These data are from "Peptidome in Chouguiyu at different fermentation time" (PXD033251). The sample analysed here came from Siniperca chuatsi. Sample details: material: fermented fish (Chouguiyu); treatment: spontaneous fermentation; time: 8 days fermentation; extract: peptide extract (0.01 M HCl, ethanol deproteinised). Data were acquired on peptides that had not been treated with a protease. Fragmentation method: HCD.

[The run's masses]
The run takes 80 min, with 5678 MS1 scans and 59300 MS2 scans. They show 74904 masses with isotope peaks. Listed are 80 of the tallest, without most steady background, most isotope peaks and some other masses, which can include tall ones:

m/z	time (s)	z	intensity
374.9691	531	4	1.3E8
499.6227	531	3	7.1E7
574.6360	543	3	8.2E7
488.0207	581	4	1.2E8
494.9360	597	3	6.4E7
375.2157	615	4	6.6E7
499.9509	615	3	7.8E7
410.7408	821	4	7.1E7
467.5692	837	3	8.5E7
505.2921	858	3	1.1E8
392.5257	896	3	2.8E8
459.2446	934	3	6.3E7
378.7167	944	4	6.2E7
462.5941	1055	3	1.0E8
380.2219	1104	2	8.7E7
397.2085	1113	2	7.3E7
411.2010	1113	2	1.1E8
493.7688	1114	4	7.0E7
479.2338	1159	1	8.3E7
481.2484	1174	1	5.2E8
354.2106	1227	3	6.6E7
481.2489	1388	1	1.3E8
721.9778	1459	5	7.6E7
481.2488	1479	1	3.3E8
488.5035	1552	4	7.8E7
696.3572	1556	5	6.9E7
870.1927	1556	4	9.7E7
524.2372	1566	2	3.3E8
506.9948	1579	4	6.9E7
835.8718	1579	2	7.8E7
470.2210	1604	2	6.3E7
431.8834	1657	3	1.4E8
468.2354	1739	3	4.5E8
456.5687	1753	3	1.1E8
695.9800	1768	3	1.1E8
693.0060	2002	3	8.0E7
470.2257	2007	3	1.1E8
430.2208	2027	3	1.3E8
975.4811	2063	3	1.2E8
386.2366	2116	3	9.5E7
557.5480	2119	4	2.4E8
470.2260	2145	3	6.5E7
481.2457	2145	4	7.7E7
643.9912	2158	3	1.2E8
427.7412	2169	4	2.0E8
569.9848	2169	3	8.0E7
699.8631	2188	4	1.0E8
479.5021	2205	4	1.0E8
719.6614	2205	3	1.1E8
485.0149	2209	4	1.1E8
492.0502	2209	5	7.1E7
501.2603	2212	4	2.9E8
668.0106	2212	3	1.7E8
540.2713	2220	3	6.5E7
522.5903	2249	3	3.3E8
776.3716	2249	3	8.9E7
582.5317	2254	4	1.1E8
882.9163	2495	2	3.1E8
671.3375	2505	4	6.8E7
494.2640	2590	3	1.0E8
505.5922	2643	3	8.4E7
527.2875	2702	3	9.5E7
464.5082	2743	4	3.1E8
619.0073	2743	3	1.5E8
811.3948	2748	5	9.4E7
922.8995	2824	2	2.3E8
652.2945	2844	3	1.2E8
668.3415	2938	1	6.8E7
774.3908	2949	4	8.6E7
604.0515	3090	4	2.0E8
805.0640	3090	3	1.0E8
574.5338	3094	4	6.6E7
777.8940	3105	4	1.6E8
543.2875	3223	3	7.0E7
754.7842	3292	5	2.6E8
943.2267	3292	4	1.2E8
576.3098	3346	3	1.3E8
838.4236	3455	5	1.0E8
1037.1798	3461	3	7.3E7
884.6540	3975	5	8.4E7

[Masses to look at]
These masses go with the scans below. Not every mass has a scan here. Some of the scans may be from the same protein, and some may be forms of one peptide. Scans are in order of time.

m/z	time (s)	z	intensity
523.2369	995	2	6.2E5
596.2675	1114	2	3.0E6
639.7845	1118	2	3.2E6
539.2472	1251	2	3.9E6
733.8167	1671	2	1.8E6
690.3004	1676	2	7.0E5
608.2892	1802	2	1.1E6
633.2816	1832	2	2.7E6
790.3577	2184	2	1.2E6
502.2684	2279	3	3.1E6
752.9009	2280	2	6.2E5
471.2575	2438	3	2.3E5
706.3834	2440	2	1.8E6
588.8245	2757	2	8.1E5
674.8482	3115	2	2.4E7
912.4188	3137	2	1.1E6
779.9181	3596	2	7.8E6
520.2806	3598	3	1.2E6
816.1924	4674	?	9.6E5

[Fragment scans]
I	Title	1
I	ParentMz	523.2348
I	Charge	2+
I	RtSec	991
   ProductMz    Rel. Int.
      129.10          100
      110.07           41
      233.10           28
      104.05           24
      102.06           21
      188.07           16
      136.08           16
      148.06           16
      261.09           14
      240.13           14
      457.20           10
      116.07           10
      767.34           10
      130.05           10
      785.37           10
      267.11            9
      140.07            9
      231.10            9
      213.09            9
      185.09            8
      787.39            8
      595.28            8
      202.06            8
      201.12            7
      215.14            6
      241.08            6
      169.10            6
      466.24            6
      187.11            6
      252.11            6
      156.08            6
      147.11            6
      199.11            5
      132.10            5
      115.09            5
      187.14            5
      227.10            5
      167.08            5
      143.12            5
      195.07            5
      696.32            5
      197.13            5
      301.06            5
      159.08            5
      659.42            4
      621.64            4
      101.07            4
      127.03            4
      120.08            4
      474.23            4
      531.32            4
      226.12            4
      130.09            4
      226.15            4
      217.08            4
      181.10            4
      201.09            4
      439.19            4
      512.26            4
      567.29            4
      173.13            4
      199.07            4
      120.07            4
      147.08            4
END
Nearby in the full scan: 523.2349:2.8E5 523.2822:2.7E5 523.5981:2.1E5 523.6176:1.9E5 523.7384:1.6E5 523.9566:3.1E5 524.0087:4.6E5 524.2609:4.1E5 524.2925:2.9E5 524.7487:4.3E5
Candidate sequences: no confident match

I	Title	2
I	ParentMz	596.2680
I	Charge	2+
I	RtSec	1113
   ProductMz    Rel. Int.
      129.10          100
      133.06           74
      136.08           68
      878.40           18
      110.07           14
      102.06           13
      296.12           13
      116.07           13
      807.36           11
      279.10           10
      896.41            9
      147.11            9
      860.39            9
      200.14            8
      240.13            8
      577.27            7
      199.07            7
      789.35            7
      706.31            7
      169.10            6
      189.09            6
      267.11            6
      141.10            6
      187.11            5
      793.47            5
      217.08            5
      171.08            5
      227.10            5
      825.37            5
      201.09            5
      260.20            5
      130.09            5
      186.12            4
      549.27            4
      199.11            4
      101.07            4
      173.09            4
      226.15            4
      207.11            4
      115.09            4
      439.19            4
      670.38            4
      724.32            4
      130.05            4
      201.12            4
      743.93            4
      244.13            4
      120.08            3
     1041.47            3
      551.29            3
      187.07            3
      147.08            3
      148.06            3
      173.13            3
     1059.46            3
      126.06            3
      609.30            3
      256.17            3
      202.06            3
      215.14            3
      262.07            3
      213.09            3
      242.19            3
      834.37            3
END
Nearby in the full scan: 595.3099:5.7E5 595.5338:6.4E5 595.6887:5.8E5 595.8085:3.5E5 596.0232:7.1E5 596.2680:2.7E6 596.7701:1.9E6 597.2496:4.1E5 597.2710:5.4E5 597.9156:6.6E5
Candidate sequences:
1. ESAGIHETAYN, 0.95
Interpreted peaks:
m/z 102.06: a_1
m/z 110.07: Imm-H
m/z 133.06: y_1
m/z 136.08: Imm-Y
m/z 173.09: internal-TA
m/z 189.09: a_2
m/z 199.07: b_2-H2O
m/z 217.08: b_2
m/z 267.11: internal-HE
m/z 279.10: y_2-NH3
m/z 296.12: y_2
m/z 439.19: internal-HETA
m/z 577.27: b_6-H2O
m/z 706.31: b_7-H2O
m/z 724.32: b_7
m/z 807.36: b_8-H2O
m/z 825.37: b_8
m/z 878.40: b_9-H2O
m/z 896.41: b_9
m/z 1041.47: b_10-H2O
m/z 1059.46: b_10

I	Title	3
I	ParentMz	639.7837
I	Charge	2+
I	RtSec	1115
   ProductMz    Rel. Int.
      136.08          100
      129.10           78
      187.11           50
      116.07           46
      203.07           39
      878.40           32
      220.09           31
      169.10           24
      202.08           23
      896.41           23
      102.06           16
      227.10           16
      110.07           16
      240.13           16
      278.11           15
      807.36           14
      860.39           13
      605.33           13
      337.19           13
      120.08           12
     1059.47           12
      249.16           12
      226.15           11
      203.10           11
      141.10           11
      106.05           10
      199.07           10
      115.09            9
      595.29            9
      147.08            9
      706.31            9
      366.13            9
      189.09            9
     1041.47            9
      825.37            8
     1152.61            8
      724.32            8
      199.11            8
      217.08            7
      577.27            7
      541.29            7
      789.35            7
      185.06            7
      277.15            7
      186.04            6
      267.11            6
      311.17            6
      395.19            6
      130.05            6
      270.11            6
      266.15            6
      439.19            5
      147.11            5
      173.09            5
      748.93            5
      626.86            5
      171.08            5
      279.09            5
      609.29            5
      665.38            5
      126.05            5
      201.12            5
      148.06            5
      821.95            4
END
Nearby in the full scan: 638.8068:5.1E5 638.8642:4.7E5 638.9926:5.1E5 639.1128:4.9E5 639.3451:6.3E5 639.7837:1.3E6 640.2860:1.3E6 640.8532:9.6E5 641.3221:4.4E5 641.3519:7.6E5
Against scan 2, the neutral mass is about 87.03 Da heavier. Shared peaks include scan 2's b_2, b_7, b_8, b_9 and b_10. Shifted by that mass: scan 2's y_1 to 220.09 (y_2 here).
Candidate sequences:
1. ESAGIHETAYNS, 0.99
Interpreted peaks:
m/z 102.06: a_1
m/z 106.05: y_1
m/z 110.07: Imm-H
m/z 136.08: Imm-Y
m/z 173.09: internal-TA
m/z 189.09: a_2
m/z 199.07: b_2-H2O
m/z 202.08: y_2-H2O
m/z 203.07: y_2-NH3
m/z 217.08: b_2
m/z 220.09: y_2
m/z 267.11: internal-HE
m/z 270.11: b_3-H2O
m/z 278.11: internal-YN
m/z 366.13: y_3-NH3
m/z 439.19: internal-HETA
m/z 577.27: b_6-H2O
m/z 595.29: b_6
m/z 706.31: b_7-H2O
m/z 724.32: b_7
m/z 807.36: b_8-H2O
m/z 825.37: b_8
m/z 878.40: b_9-H2O
m/z 896.41: b_9
m/z 1041.47: b_10-H2O
m/z 1059.47: b_10

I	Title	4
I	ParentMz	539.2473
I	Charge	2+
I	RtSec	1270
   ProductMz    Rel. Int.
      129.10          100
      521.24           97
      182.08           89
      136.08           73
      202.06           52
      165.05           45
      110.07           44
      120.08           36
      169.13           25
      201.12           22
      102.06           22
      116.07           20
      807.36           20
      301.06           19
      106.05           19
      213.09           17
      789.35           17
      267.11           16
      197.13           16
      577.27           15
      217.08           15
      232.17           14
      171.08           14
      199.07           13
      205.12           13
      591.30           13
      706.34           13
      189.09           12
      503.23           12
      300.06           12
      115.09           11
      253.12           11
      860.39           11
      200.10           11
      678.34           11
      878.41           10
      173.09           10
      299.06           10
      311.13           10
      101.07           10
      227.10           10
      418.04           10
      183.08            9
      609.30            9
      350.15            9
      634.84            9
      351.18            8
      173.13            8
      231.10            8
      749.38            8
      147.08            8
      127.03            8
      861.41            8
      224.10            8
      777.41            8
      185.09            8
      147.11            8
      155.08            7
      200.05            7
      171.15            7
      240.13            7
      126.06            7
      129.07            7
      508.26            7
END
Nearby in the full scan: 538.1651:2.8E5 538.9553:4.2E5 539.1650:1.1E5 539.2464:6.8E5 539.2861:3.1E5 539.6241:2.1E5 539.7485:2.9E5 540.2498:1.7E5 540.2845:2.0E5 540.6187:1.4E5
Candidate sequences:
1. ESAGIHETAY, 0.75
Interpreted peaks:
m/z 102.06: a_1
m/z 110.07: Imm-H
m/z 136.08: Imm-Y
m/z 182.08: y_1
m/z 189.09: a_2
m/z 199.07: b_2-H2O
m/z 217.08: b_2
m/z 253.12: y_2
m/z 577.27: b_6-H2O
m/z 807.36: b_8-H2O
m/z 861.41: y_8
m/z 878.41: b_9-H2O

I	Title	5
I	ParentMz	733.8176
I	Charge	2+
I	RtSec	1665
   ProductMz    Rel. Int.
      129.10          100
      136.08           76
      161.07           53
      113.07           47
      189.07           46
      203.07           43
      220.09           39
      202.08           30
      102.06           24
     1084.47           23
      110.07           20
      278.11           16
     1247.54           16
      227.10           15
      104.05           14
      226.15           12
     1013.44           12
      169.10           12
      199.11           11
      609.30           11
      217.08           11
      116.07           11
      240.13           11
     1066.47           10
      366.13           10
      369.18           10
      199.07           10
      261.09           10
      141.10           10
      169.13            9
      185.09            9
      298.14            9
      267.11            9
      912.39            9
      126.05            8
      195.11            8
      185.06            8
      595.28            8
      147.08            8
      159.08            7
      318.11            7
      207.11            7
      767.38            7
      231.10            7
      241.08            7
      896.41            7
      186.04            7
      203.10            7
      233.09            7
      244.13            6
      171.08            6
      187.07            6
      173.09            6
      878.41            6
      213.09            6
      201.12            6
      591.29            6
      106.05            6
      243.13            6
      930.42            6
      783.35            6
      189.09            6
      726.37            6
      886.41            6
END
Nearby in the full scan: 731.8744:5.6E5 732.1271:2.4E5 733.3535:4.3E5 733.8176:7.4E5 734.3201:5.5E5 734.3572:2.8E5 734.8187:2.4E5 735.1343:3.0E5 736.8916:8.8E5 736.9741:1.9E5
Relative to scan 3, the neutral mass is about 188.07 Da heavier. Shared peaks include scan 3's y_1 and y_2. Moved by the same mass: that scan's b_6 to 783.35 (b_8 here), b_7 to 912.39 (b_9 here), b_8 to 1013.44 (b_10 here), b_9 to 1084.47 (b_11 here), b_10 to 1247.54 (b_12 here).
Candidate sequences:
1. GMESAGIHETAYNS, 0.99
Interpreted peaks:
m/z 102.06: Imm-E
m/z 104.05: Imm-M
m/z 106.05: y_1
m/z 110.07: Imm-H
m/z 136.08: Imm-Y
m/z 159.08: internal-SA
m/z 161.07: a_2
m/z 173.09: internal-TA
m/z 189.07: b_2
m/z 189.09: internal-ES-CO
m/z 199.07: internal-ES-H2O
m/z 202.08: y_2-H2O
m/z 203.07: y_2-NH3
m/z 203.10: internal-ET-CO
m/z 213.09: internal-ET-H2O
m/z 217.08: internal-ES
m/z 220.09: y_2
m/z 231.10: internal-ET
m/z 233.09: internal-ME-CO
m/z 261.09: internal-ME
m/z 267.11: internal-HE
m/z 278.11: internal-YN
m/z 318.11: b_3
m/z 366.13: y_3-NH3
m/z 783.35: b_8
m/z 912.39: b_9
m/z 1013.44: b_10
m/z 1066.47: b_11-H2O
m/z 1084.47: b_11
m/z 1247.54: b_12

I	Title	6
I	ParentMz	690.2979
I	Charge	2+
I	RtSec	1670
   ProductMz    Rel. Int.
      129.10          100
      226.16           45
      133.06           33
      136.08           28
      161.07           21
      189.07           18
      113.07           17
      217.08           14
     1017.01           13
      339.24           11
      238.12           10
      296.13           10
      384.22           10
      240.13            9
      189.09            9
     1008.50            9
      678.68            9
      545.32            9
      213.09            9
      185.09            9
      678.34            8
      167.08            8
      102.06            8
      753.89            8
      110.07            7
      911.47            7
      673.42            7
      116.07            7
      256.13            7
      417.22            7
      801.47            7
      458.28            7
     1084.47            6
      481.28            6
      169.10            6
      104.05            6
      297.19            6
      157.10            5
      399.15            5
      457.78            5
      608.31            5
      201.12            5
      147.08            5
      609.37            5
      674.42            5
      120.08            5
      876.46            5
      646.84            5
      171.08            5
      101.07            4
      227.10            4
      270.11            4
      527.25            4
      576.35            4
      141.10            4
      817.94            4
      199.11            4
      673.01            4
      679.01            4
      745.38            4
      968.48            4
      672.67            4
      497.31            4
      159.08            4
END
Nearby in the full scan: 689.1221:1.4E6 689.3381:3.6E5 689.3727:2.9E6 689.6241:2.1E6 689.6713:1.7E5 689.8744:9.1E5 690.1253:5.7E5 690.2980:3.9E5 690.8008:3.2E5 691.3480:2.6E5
Candidate sequences: no peptide assigned

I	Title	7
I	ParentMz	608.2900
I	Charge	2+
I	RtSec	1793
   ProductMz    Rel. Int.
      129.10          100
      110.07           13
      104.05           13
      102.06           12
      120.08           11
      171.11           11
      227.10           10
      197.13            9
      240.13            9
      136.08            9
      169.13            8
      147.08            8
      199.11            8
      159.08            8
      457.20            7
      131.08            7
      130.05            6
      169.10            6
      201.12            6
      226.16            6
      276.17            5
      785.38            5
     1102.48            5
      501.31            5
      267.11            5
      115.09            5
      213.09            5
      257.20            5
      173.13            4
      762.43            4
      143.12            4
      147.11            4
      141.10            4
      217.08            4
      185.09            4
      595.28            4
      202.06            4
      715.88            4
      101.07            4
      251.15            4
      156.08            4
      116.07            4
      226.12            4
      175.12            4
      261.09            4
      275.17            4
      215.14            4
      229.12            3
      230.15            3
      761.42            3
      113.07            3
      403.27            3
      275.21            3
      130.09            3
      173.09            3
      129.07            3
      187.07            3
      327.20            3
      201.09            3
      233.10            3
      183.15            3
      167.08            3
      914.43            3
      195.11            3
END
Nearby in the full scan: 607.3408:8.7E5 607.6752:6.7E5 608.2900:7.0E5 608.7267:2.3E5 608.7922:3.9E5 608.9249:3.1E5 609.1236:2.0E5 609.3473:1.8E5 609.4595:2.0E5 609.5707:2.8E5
Candidate sequences:
1. IGMESAGIHETA, 0.90
Interpreted peaks:
m/z 102.06: Imm-E
m/z 104.05: Imm-M
m/z 110.07: Imm-H
m/z 143.12: a_2
m/z 171.11: b_2
m/z 173.09: y_2-H2O
m/z 457.20: y_4
m/z 785.38: y_8
m/z 914.43: y_9
m/z 1102.48: y_11

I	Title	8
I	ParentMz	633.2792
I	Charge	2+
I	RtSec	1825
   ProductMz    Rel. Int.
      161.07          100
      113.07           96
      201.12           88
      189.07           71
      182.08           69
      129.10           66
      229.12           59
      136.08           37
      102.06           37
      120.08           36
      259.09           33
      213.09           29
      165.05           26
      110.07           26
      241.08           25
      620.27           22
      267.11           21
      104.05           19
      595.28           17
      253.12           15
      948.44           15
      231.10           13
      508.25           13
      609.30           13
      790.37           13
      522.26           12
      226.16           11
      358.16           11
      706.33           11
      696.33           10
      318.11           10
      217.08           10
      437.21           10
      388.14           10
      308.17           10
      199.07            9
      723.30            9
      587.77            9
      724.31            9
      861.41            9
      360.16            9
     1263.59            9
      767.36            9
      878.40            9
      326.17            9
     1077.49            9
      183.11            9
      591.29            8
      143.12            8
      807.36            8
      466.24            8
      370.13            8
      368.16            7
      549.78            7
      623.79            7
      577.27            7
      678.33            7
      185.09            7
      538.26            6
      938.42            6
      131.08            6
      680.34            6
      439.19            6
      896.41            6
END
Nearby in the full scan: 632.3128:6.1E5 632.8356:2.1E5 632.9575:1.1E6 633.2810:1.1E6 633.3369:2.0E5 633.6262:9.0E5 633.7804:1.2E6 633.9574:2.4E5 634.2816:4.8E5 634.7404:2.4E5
Candidate sequences:
1. GMESAGIHETAY, 0.99
Interpreted peaks:
m/z 102.06: Imm-E
m/z 104.05: Imm-M
m/z 110.07: Imm-H
m/z 136.08: Imm-Y
m/z 161.07: a_2
m/z 182.08: y_1
m/z 189.07: b_2
m/z 253.12: y_2
m/z 308.17: internal-GIH
m/z 318.11: b_3
m/z 368.16: internal-HET
m/z 437.21: internal-GIHE
m/z 439.19: internal-HETA
m/z 620.27: y_5
m/z 790.37: y_7
m/z 861.41: y_8
m/z 948.44: y_9
m/z 1077.49: y_10

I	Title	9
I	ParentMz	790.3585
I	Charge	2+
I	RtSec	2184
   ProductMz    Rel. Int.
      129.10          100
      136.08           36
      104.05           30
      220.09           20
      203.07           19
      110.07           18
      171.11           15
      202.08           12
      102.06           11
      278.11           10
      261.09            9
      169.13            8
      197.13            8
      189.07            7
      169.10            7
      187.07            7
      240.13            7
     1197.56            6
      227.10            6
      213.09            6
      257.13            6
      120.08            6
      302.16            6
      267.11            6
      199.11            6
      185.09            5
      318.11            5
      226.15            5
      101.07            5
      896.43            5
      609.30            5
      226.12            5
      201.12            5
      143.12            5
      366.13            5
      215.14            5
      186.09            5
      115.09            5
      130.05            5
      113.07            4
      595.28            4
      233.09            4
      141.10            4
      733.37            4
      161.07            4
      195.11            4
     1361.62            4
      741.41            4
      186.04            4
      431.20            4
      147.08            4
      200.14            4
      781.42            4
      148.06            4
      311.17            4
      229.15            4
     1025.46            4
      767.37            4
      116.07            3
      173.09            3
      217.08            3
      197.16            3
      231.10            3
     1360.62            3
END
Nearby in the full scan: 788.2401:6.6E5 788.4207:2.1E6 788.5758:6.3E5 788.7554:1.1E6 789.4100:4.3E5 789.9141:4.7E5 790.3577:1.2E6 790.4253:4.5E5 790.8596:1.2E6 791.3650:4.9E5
Compared with scan 5, this peptide measures about 113.08 Da heavier. Shared peaks include scan 5's y_2. Moved by the same mass: that scan's b_2 to 302.16 (b_3 here), b_3 to 431.20 (b_4 here), b_8 to 896.43 (b_9 here), b_9 to 1025.46 (b_10 here), b_11 to 1197.56 (b_12 here).
Candidate sequences:
1. IGMESAGIHETAYNS, 0.99
Interpreted peaks:
m/z 102.06: Imm-E
m/z 104.05: Imm-M
m/z 110.07: Imm-H
m/z 136.08: Imm-Y
m/z 143.12: a_2
m/z 171.11: b_2
m/z 202.08: y_2-H2O
m/z 203.07: y_2-NH3
m/z 220.09: y_2
m/z 302.16: b_3
m/z 318.11: internal-GME
m/z 366.13: y_3-NH3
m/z 431.20: b_4
m/z 896.43: b_9
m/z 1025.46: b_10
m/z 1197.56: b_12
m/z 1360.62: b_13
m/z 1361.62: b_13 iso1

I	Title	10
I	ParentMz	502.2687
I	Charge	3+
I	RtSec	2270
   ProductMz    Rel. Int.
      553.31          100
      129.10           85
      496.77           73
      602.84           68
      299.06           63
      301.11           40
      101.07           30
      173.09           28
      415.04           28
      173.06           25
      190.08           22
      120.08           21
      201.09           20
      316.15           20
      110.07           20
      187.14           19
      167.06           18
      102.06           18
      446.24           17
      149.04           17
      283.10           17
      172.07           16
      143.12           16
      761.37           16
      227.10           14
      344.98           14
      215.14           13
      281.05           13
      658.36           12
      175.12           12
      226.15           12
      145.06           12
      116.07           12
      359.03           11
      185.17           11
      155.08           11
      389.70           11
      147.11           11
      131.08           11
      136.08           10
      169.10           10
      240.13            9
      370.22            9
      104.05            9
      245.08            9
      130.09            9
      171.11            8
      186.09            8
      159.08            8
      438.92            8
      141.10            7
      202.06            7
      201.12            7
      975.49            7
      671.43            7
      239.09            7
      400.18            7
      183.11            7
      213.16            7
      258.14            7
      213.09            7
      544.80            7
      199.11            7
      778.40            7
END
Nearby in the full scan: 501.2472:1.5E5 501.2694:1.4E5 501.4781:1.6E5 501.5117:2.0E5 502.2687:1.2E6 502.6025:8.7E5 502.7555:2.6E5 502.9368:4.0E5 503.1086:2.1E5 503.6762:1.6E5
Candidate sequences:
1. DGQVITIGNERFR, 0.99
Interpreted peaks:
m/z 101.07: Imm-Q
m/z 102.06: Imm-E
m/z 120.08: Imm-F
m/z 145.06: a_2
m/z 173.06: b_2
m/z 175.12: y_1
m/z 283.10: b_3-H2O
m/z 301.11: b_3
m/z 389.70: y_6++
m/z 400.18: b_4
m/z 446.24: y_7++
m/z 496.77: y_8++
m/z 544.80: y_9-NH3++
m/z 553.31: y_9++
m/z 602.84: y_10++
m/z 658.36: y_11-NH3++
m/z 761.37: y_6-NH3
m/z 778.40: y_6
m/z 975.49: y_8-NH3

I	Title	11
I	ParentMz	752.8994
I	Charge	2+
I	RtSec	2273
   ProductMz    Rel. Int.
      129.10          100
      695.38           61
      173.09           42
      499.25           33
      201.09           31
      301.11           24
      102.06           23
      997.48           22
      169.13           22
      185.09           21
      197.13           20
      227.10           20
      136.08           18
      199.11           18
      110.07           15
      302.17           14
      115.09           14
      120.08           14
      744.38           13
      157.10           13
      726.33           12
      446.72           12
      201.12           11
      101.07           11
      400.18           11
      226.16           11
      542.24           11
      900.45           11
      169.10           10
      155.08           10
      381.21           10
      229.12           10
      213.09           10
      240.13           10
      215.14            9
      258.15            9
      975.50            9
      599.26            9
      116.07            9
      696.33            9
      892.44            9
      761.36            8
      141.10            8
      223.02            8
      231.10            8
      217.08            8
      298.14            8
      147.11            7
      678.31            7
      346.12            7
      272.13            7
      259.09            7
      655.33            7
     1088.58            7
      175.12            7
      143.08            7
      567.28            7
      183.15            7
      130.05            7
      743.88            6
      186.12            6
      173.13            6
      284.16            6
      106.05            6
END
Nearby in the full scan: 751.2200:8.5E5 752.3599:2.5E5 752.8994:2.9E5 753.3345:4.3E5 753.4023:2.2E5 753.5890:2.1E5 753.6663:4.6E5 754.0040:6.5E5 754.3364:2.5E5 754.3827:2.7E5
The same neutral mass as scan 10, in a different charge state and at about the same time. The peaks in common include that scan's b_3, b_4 and y_1.
Candidate sequences:
1. DGQVITIGNERFR, 0.90
Interpreted peaks:
m/z 101.07: Imm-Q
m/z 102.06: Imm-E
m/z 120.08: Imm-F
m/z 175.12: y_1
m/z 301.11: b_3
m/z 400.18: b_4
m/z 695.38: y_12++
m/z 743.88: precursor-H2O++
m/z 744.38: precursor-NH3++
m/z 761.36: y_6-NH3
m/z 975.50: y_8-NH3
m/z 1088.58: y_9-NH3

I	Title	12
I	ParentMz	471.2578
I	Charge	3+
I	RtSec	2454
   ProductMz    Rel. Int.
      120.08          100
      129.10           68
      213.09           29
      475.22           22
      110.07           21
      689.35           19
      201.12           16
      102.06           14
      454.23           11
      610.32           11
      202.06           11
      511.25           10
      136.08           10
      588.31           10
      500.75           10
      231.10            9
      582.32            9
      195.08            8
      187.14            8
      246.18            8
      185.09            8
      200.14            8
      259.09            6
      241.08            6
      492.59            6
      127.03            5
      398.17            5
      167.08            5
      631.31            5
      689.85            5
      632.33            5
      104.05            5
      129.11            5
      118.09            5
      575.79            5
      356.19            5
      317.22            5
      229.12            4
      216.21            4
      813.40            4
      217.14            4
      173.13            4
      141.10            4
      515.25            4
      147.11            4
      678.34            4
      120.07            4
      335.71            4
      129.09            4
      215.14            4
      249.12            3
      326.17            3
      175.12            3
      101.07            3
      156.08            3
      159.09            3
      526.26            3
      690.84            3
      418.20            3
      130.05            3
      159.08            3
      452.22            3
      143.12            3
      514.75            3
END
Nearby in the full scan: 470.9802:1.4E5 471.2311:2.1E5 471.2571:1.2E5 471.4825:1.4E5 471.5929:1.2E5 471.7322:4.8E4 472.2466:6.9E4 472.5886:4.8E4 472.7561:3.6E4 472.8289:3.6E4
Candidate sequences:
1. LPDGQVITIGNER, 0.90
Interpreted peaks:
m/z 101.07: Imm-Q
m/z 102.06: Imm-E
m/z 129.11: Imm-R
m/z 175.12: y_1
m/z 326.17: b_3
m/z 418.20: y_3
m/z 475.22: y_4
m/z 511.25: b_5
m/z 582.32: a_6
m/z 588.31: y_5
m/z 610.32: b_6
m/z 689.35: y_6

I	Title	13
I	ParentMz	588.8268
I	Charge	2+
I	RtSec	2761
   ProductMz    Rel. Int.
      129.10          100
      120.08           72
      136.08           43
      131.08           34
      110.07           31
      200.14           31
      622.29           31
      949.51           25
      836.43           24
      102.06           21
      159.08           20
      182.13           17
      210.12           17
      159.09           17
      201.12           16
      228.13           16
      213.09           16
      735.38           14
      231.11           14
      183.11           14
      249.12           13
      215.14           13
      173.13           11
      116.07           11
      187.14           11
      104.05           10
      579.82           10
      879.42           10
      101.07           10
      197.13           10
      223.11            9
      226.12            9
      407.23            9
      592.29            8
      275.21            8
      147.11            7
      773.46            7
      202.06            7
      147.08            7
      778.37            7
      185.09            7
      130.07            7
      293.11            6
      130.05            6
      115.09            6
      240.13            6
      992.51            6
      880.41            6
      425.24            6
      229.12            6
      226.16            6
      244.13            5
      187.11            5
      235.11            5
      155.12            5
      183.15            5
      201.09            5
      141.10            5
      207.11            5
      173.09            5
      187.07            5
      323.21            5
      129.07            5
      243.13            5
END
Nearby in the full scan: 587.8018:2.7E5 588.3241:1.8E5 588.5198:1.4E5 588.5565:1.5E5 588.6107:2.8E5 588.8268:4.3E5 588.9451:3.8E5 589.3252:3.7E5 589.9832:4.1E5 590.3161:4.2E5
Candidate sequences:
1. QVITIGNERF, 0.90
Interpreted peaks:
m/z 101.07: a_1
m/z 102.06: Imm-E
m/z 120.08: Imm-F
m/z 200.14: a_2
m/z 210.12: b_2-H2O
m/z 228.13: b_2
m/z 323.21: b_3-H2O
m/z 425.24: b_4-NH3
m/z 579.82: precursor-H2O++
m/z 622.29: y_5
m/z 735.38: y_6
m/z 836.43: y_7
m/z 949.51: y_8

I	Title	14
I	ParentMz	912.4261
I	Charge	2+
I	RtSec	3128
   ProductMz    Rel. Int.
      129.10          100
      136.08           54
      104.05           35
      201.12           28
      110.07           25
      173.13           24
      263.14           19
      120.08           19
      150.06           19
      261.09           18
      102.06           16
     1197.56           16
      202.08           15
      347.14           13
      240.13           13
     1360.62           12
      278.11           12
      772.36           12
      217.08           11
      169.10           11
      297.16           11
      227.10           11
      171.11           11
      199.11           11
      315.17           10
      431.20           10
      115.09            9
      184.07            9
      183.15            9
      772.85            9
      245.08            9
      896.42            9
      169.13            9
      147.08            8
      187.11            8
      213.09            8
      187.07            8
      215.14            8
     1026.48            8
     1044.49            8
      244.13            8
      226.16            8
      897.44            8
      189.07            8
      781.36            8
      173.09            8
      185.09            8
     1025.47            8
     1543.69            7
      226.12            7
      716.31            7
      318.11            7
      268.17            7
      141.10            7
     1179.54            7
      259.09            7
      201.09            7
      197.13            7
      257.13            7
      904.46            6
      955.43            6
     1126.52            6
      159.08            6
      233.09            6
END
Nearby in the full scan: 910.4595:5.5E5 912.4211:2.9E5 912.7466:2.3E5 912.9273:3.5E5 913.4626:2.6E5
Against scan 9, this peptide measures about 244.14 Da heavier. Recurring here: scan 9's b_2, b_4, b_9, b_10, b_12 and b_13.
Candidate sequences:
1. IGMESAGIHETAYNSIM, 0.90
Interpreted peaks:
m/z 102.06: Imm-E
m/z 104.05: Imm-M
m/z 110.07: Imm-H
m/z 136.08: Imm-Y
m/z 150.06: y_1
m/z 171.11: b_2
m/z 263.14: y_2
m/z 297.16: internal-NSI-H2O
m/z 315.17: internal-NSI
m/z 318.11: internal-GME
m/z 431.20: b_4
m/z 781.36: b_15++
m/z 896.42: b_9
m/z 1025.47: b_10
m/z 1026.48: b_10 iso1
m/z 1126.52: b_11
m/z 1179.54: b_12-H2O
m/z 1197.56: b_12
m/z 1360.62: b_13
m/z 1543.69: b_15-H2O

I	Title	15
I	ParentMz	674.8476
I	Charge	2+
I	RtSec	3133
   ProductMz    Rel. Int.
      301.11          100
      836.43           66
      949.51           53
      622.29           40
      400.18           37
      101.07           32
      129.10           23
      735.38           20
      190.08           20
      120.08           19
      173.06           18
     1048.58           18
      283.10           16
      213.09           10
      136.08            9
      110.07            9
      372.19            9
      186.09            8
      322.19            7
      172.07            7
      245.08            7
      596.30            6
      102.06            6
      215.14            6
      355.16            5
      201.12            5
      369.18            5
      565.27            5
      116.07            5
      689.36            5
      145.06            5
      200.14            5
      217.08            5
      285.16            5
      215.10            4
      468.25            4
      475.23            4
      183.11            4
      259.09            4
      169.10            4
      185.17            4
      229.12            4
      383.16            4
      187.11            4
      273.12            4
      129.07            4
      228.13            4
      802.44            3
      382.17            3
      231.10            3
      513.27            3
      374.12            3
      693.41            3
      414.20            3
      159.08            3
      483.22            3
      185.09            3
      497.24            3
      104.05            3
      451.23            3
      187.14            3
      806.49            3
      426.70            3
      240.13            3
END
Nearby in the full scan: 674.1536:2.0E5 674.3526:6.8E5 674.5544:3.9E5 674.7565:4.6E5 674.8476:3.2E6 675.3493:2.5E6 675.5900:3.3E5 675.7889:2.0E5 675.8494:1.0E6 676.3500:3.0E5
Against scan 10, this peptide measures about 156.10 Da lighter. Recurring here: scan 10's b_2, b_3 and b_4. Shifted by that mass: that scan's y_6 to 622.29 (y_5 here).
Candidate sequences:
1. DGQVITIGNERF, 0.99
Interpreted peaks:
m/z 101.07: Imm-Q
m/z 102.06: Imm-E
m/z 120.08: Imm-F
m/z 145.06: a_2
m/z 172.07: internal-GN
m/z 173.06: b_2
m/z 186.09: internal-GQ
m/z 187.14: internal-IT-CO
m/z 200.14: internal-QV-CO
m/z 215.14: internal-IT
m/z 228.13: internal-QV
m/z 273.12: a_3
m/z 283.10: b_3-H2O
m/z 285.16: internal-GQV
m/z 301.11: b_3
m/z 322.19: y_2
m/z 372.19: a_4
m/z 382.17: b_4-H2O
m/z 383.16: b_4-NH3
m/z 400.18: b_4
m/z 414.20: internal-IGNE
m/z 451.23: y_3
m/z 513.27: b_5
m/z 565.27: y_4
m/z 596.30: b_6-H2O
m/z 622.29: y_5
m/z 735.38: y_6
m/z 836.43: y_7
m/z 949.51: y_8
m/z 1048.58: y_9

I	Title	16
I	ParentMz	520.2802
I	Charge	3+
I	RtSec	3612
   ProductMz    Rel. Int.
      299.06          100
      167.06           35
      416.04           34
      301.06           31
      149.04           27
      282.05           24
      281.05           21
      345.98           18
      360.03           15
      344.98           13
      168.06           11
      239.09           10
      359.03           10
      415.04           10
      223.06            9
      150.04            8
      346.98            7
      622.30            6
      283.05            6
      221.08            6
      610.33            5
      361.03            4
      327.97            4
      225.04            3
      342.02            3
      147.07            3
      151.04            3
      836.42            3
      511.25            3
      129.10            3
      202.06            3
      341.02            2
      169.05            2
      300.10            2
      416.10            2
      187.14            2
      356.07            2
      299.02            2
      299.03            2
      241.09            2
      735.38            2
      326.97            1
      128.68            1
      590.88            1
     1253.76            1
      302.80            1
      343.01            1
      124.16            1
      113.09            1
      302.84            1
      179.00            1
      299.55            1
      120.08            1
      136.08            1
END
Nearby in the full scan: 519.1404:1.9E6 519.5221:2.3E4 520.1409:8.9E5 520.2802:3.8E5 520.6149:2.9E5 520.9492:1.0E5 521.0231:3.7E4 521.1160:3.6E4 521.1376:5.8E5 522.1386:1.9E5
Relative to scan 12, the neutral mass is about 147.07 Da heavier. Recurring here: scan 12's b_5 and b_6. Moved by the same mass: that scan's y_4 to 622.30 (y_5 here), y_5 to 735.38 (y_6 here), y_6 to 836.42 (y_7 here).
Candidate sequences:
1. LPDGQVITIGNERF, 0.90
Interpreted peaks:
m/z 120.08: Imm-F
m/z 511.25: b_5
m/z 610.33: b_6
m/z 622.30: y_5
m/z 735.38: y_6
m/z 836.42: y_7

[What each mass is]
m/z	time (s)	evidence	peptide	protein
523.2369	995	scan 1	unknown	-
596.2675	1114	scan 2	ESAGIHETAYN	Skeletal muscle alpha-actin (Q6TKP3)
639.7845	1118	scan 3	ESAGIHETAYNS	Skeletal muscle alpha-actin (Q6TKP3)
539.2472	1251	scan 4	ESAGIHETAY (uncertain)	Skeletal muscle alpha-actin (Q6TKP3), if the peptide is right
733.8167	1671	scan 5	GMESAGIHETAYNS	Skeletal muscle alpha-actin (Q6TKP3)
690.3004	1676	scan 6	unknown	-
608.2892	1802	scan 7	IGMESAGIHETA	Skeletal muscle alpha-actin (Q6TKP3)
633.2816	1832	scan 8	GMESAGIHETAY	Skeletal muscle alpha-actin (Q6TKP3)
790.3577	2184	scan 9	IGMESAGIHETAYNS	Skeletal muscle alpha-actin (Q6TKP3)
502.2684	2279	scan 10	DGQVITIGNERFR	Skeletal muscle alpha-actin (Q6TKP3)
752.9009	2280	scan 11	DGQVITIGNERFR	Skeletal muscle alpha-actin (Q6TKP3)
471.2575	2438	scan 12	LPDGQVITIGNER	Skeletal muscle alpha-actin (Q6TKP3)
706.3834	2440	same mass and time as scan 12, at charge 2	LPDGQVITIGNER	Skeletal muscle alpha-actin (Q6TKP3)
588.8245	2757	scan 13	QVITIGNERF	Skeletal muscle alpha-actin (Q6TKP3)
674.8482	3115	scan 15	DGQVITIGNERF	Skeletal muscle alpha-actin (Q6TKP3)
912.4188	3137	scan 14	IGMESAGIHETAYNSIM	Skeletal muscle alpha-actin (Q6TKP3)
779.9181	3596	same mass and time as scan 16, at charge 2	LPDGQVITIGNERF	Skeletal muscle alpha-actin (Q6TKP3)
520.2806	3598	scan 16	LPDGQVITIGNERF	Skeletal muscle alpha-actin (Q6TKP3)
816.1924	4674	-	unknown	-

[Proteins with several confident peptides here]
- Scans 2, 3, 5, 7, 8, 9, 10, 11, 12, 13, 14, 15 and 16: 12 peptides of Skeletal muscle alpha-actin (Q6TKP3, Siniperca chuatsi). These scans cover residues 244-258 and 269-285 of its 377 residues. Scan 4 may belong here too.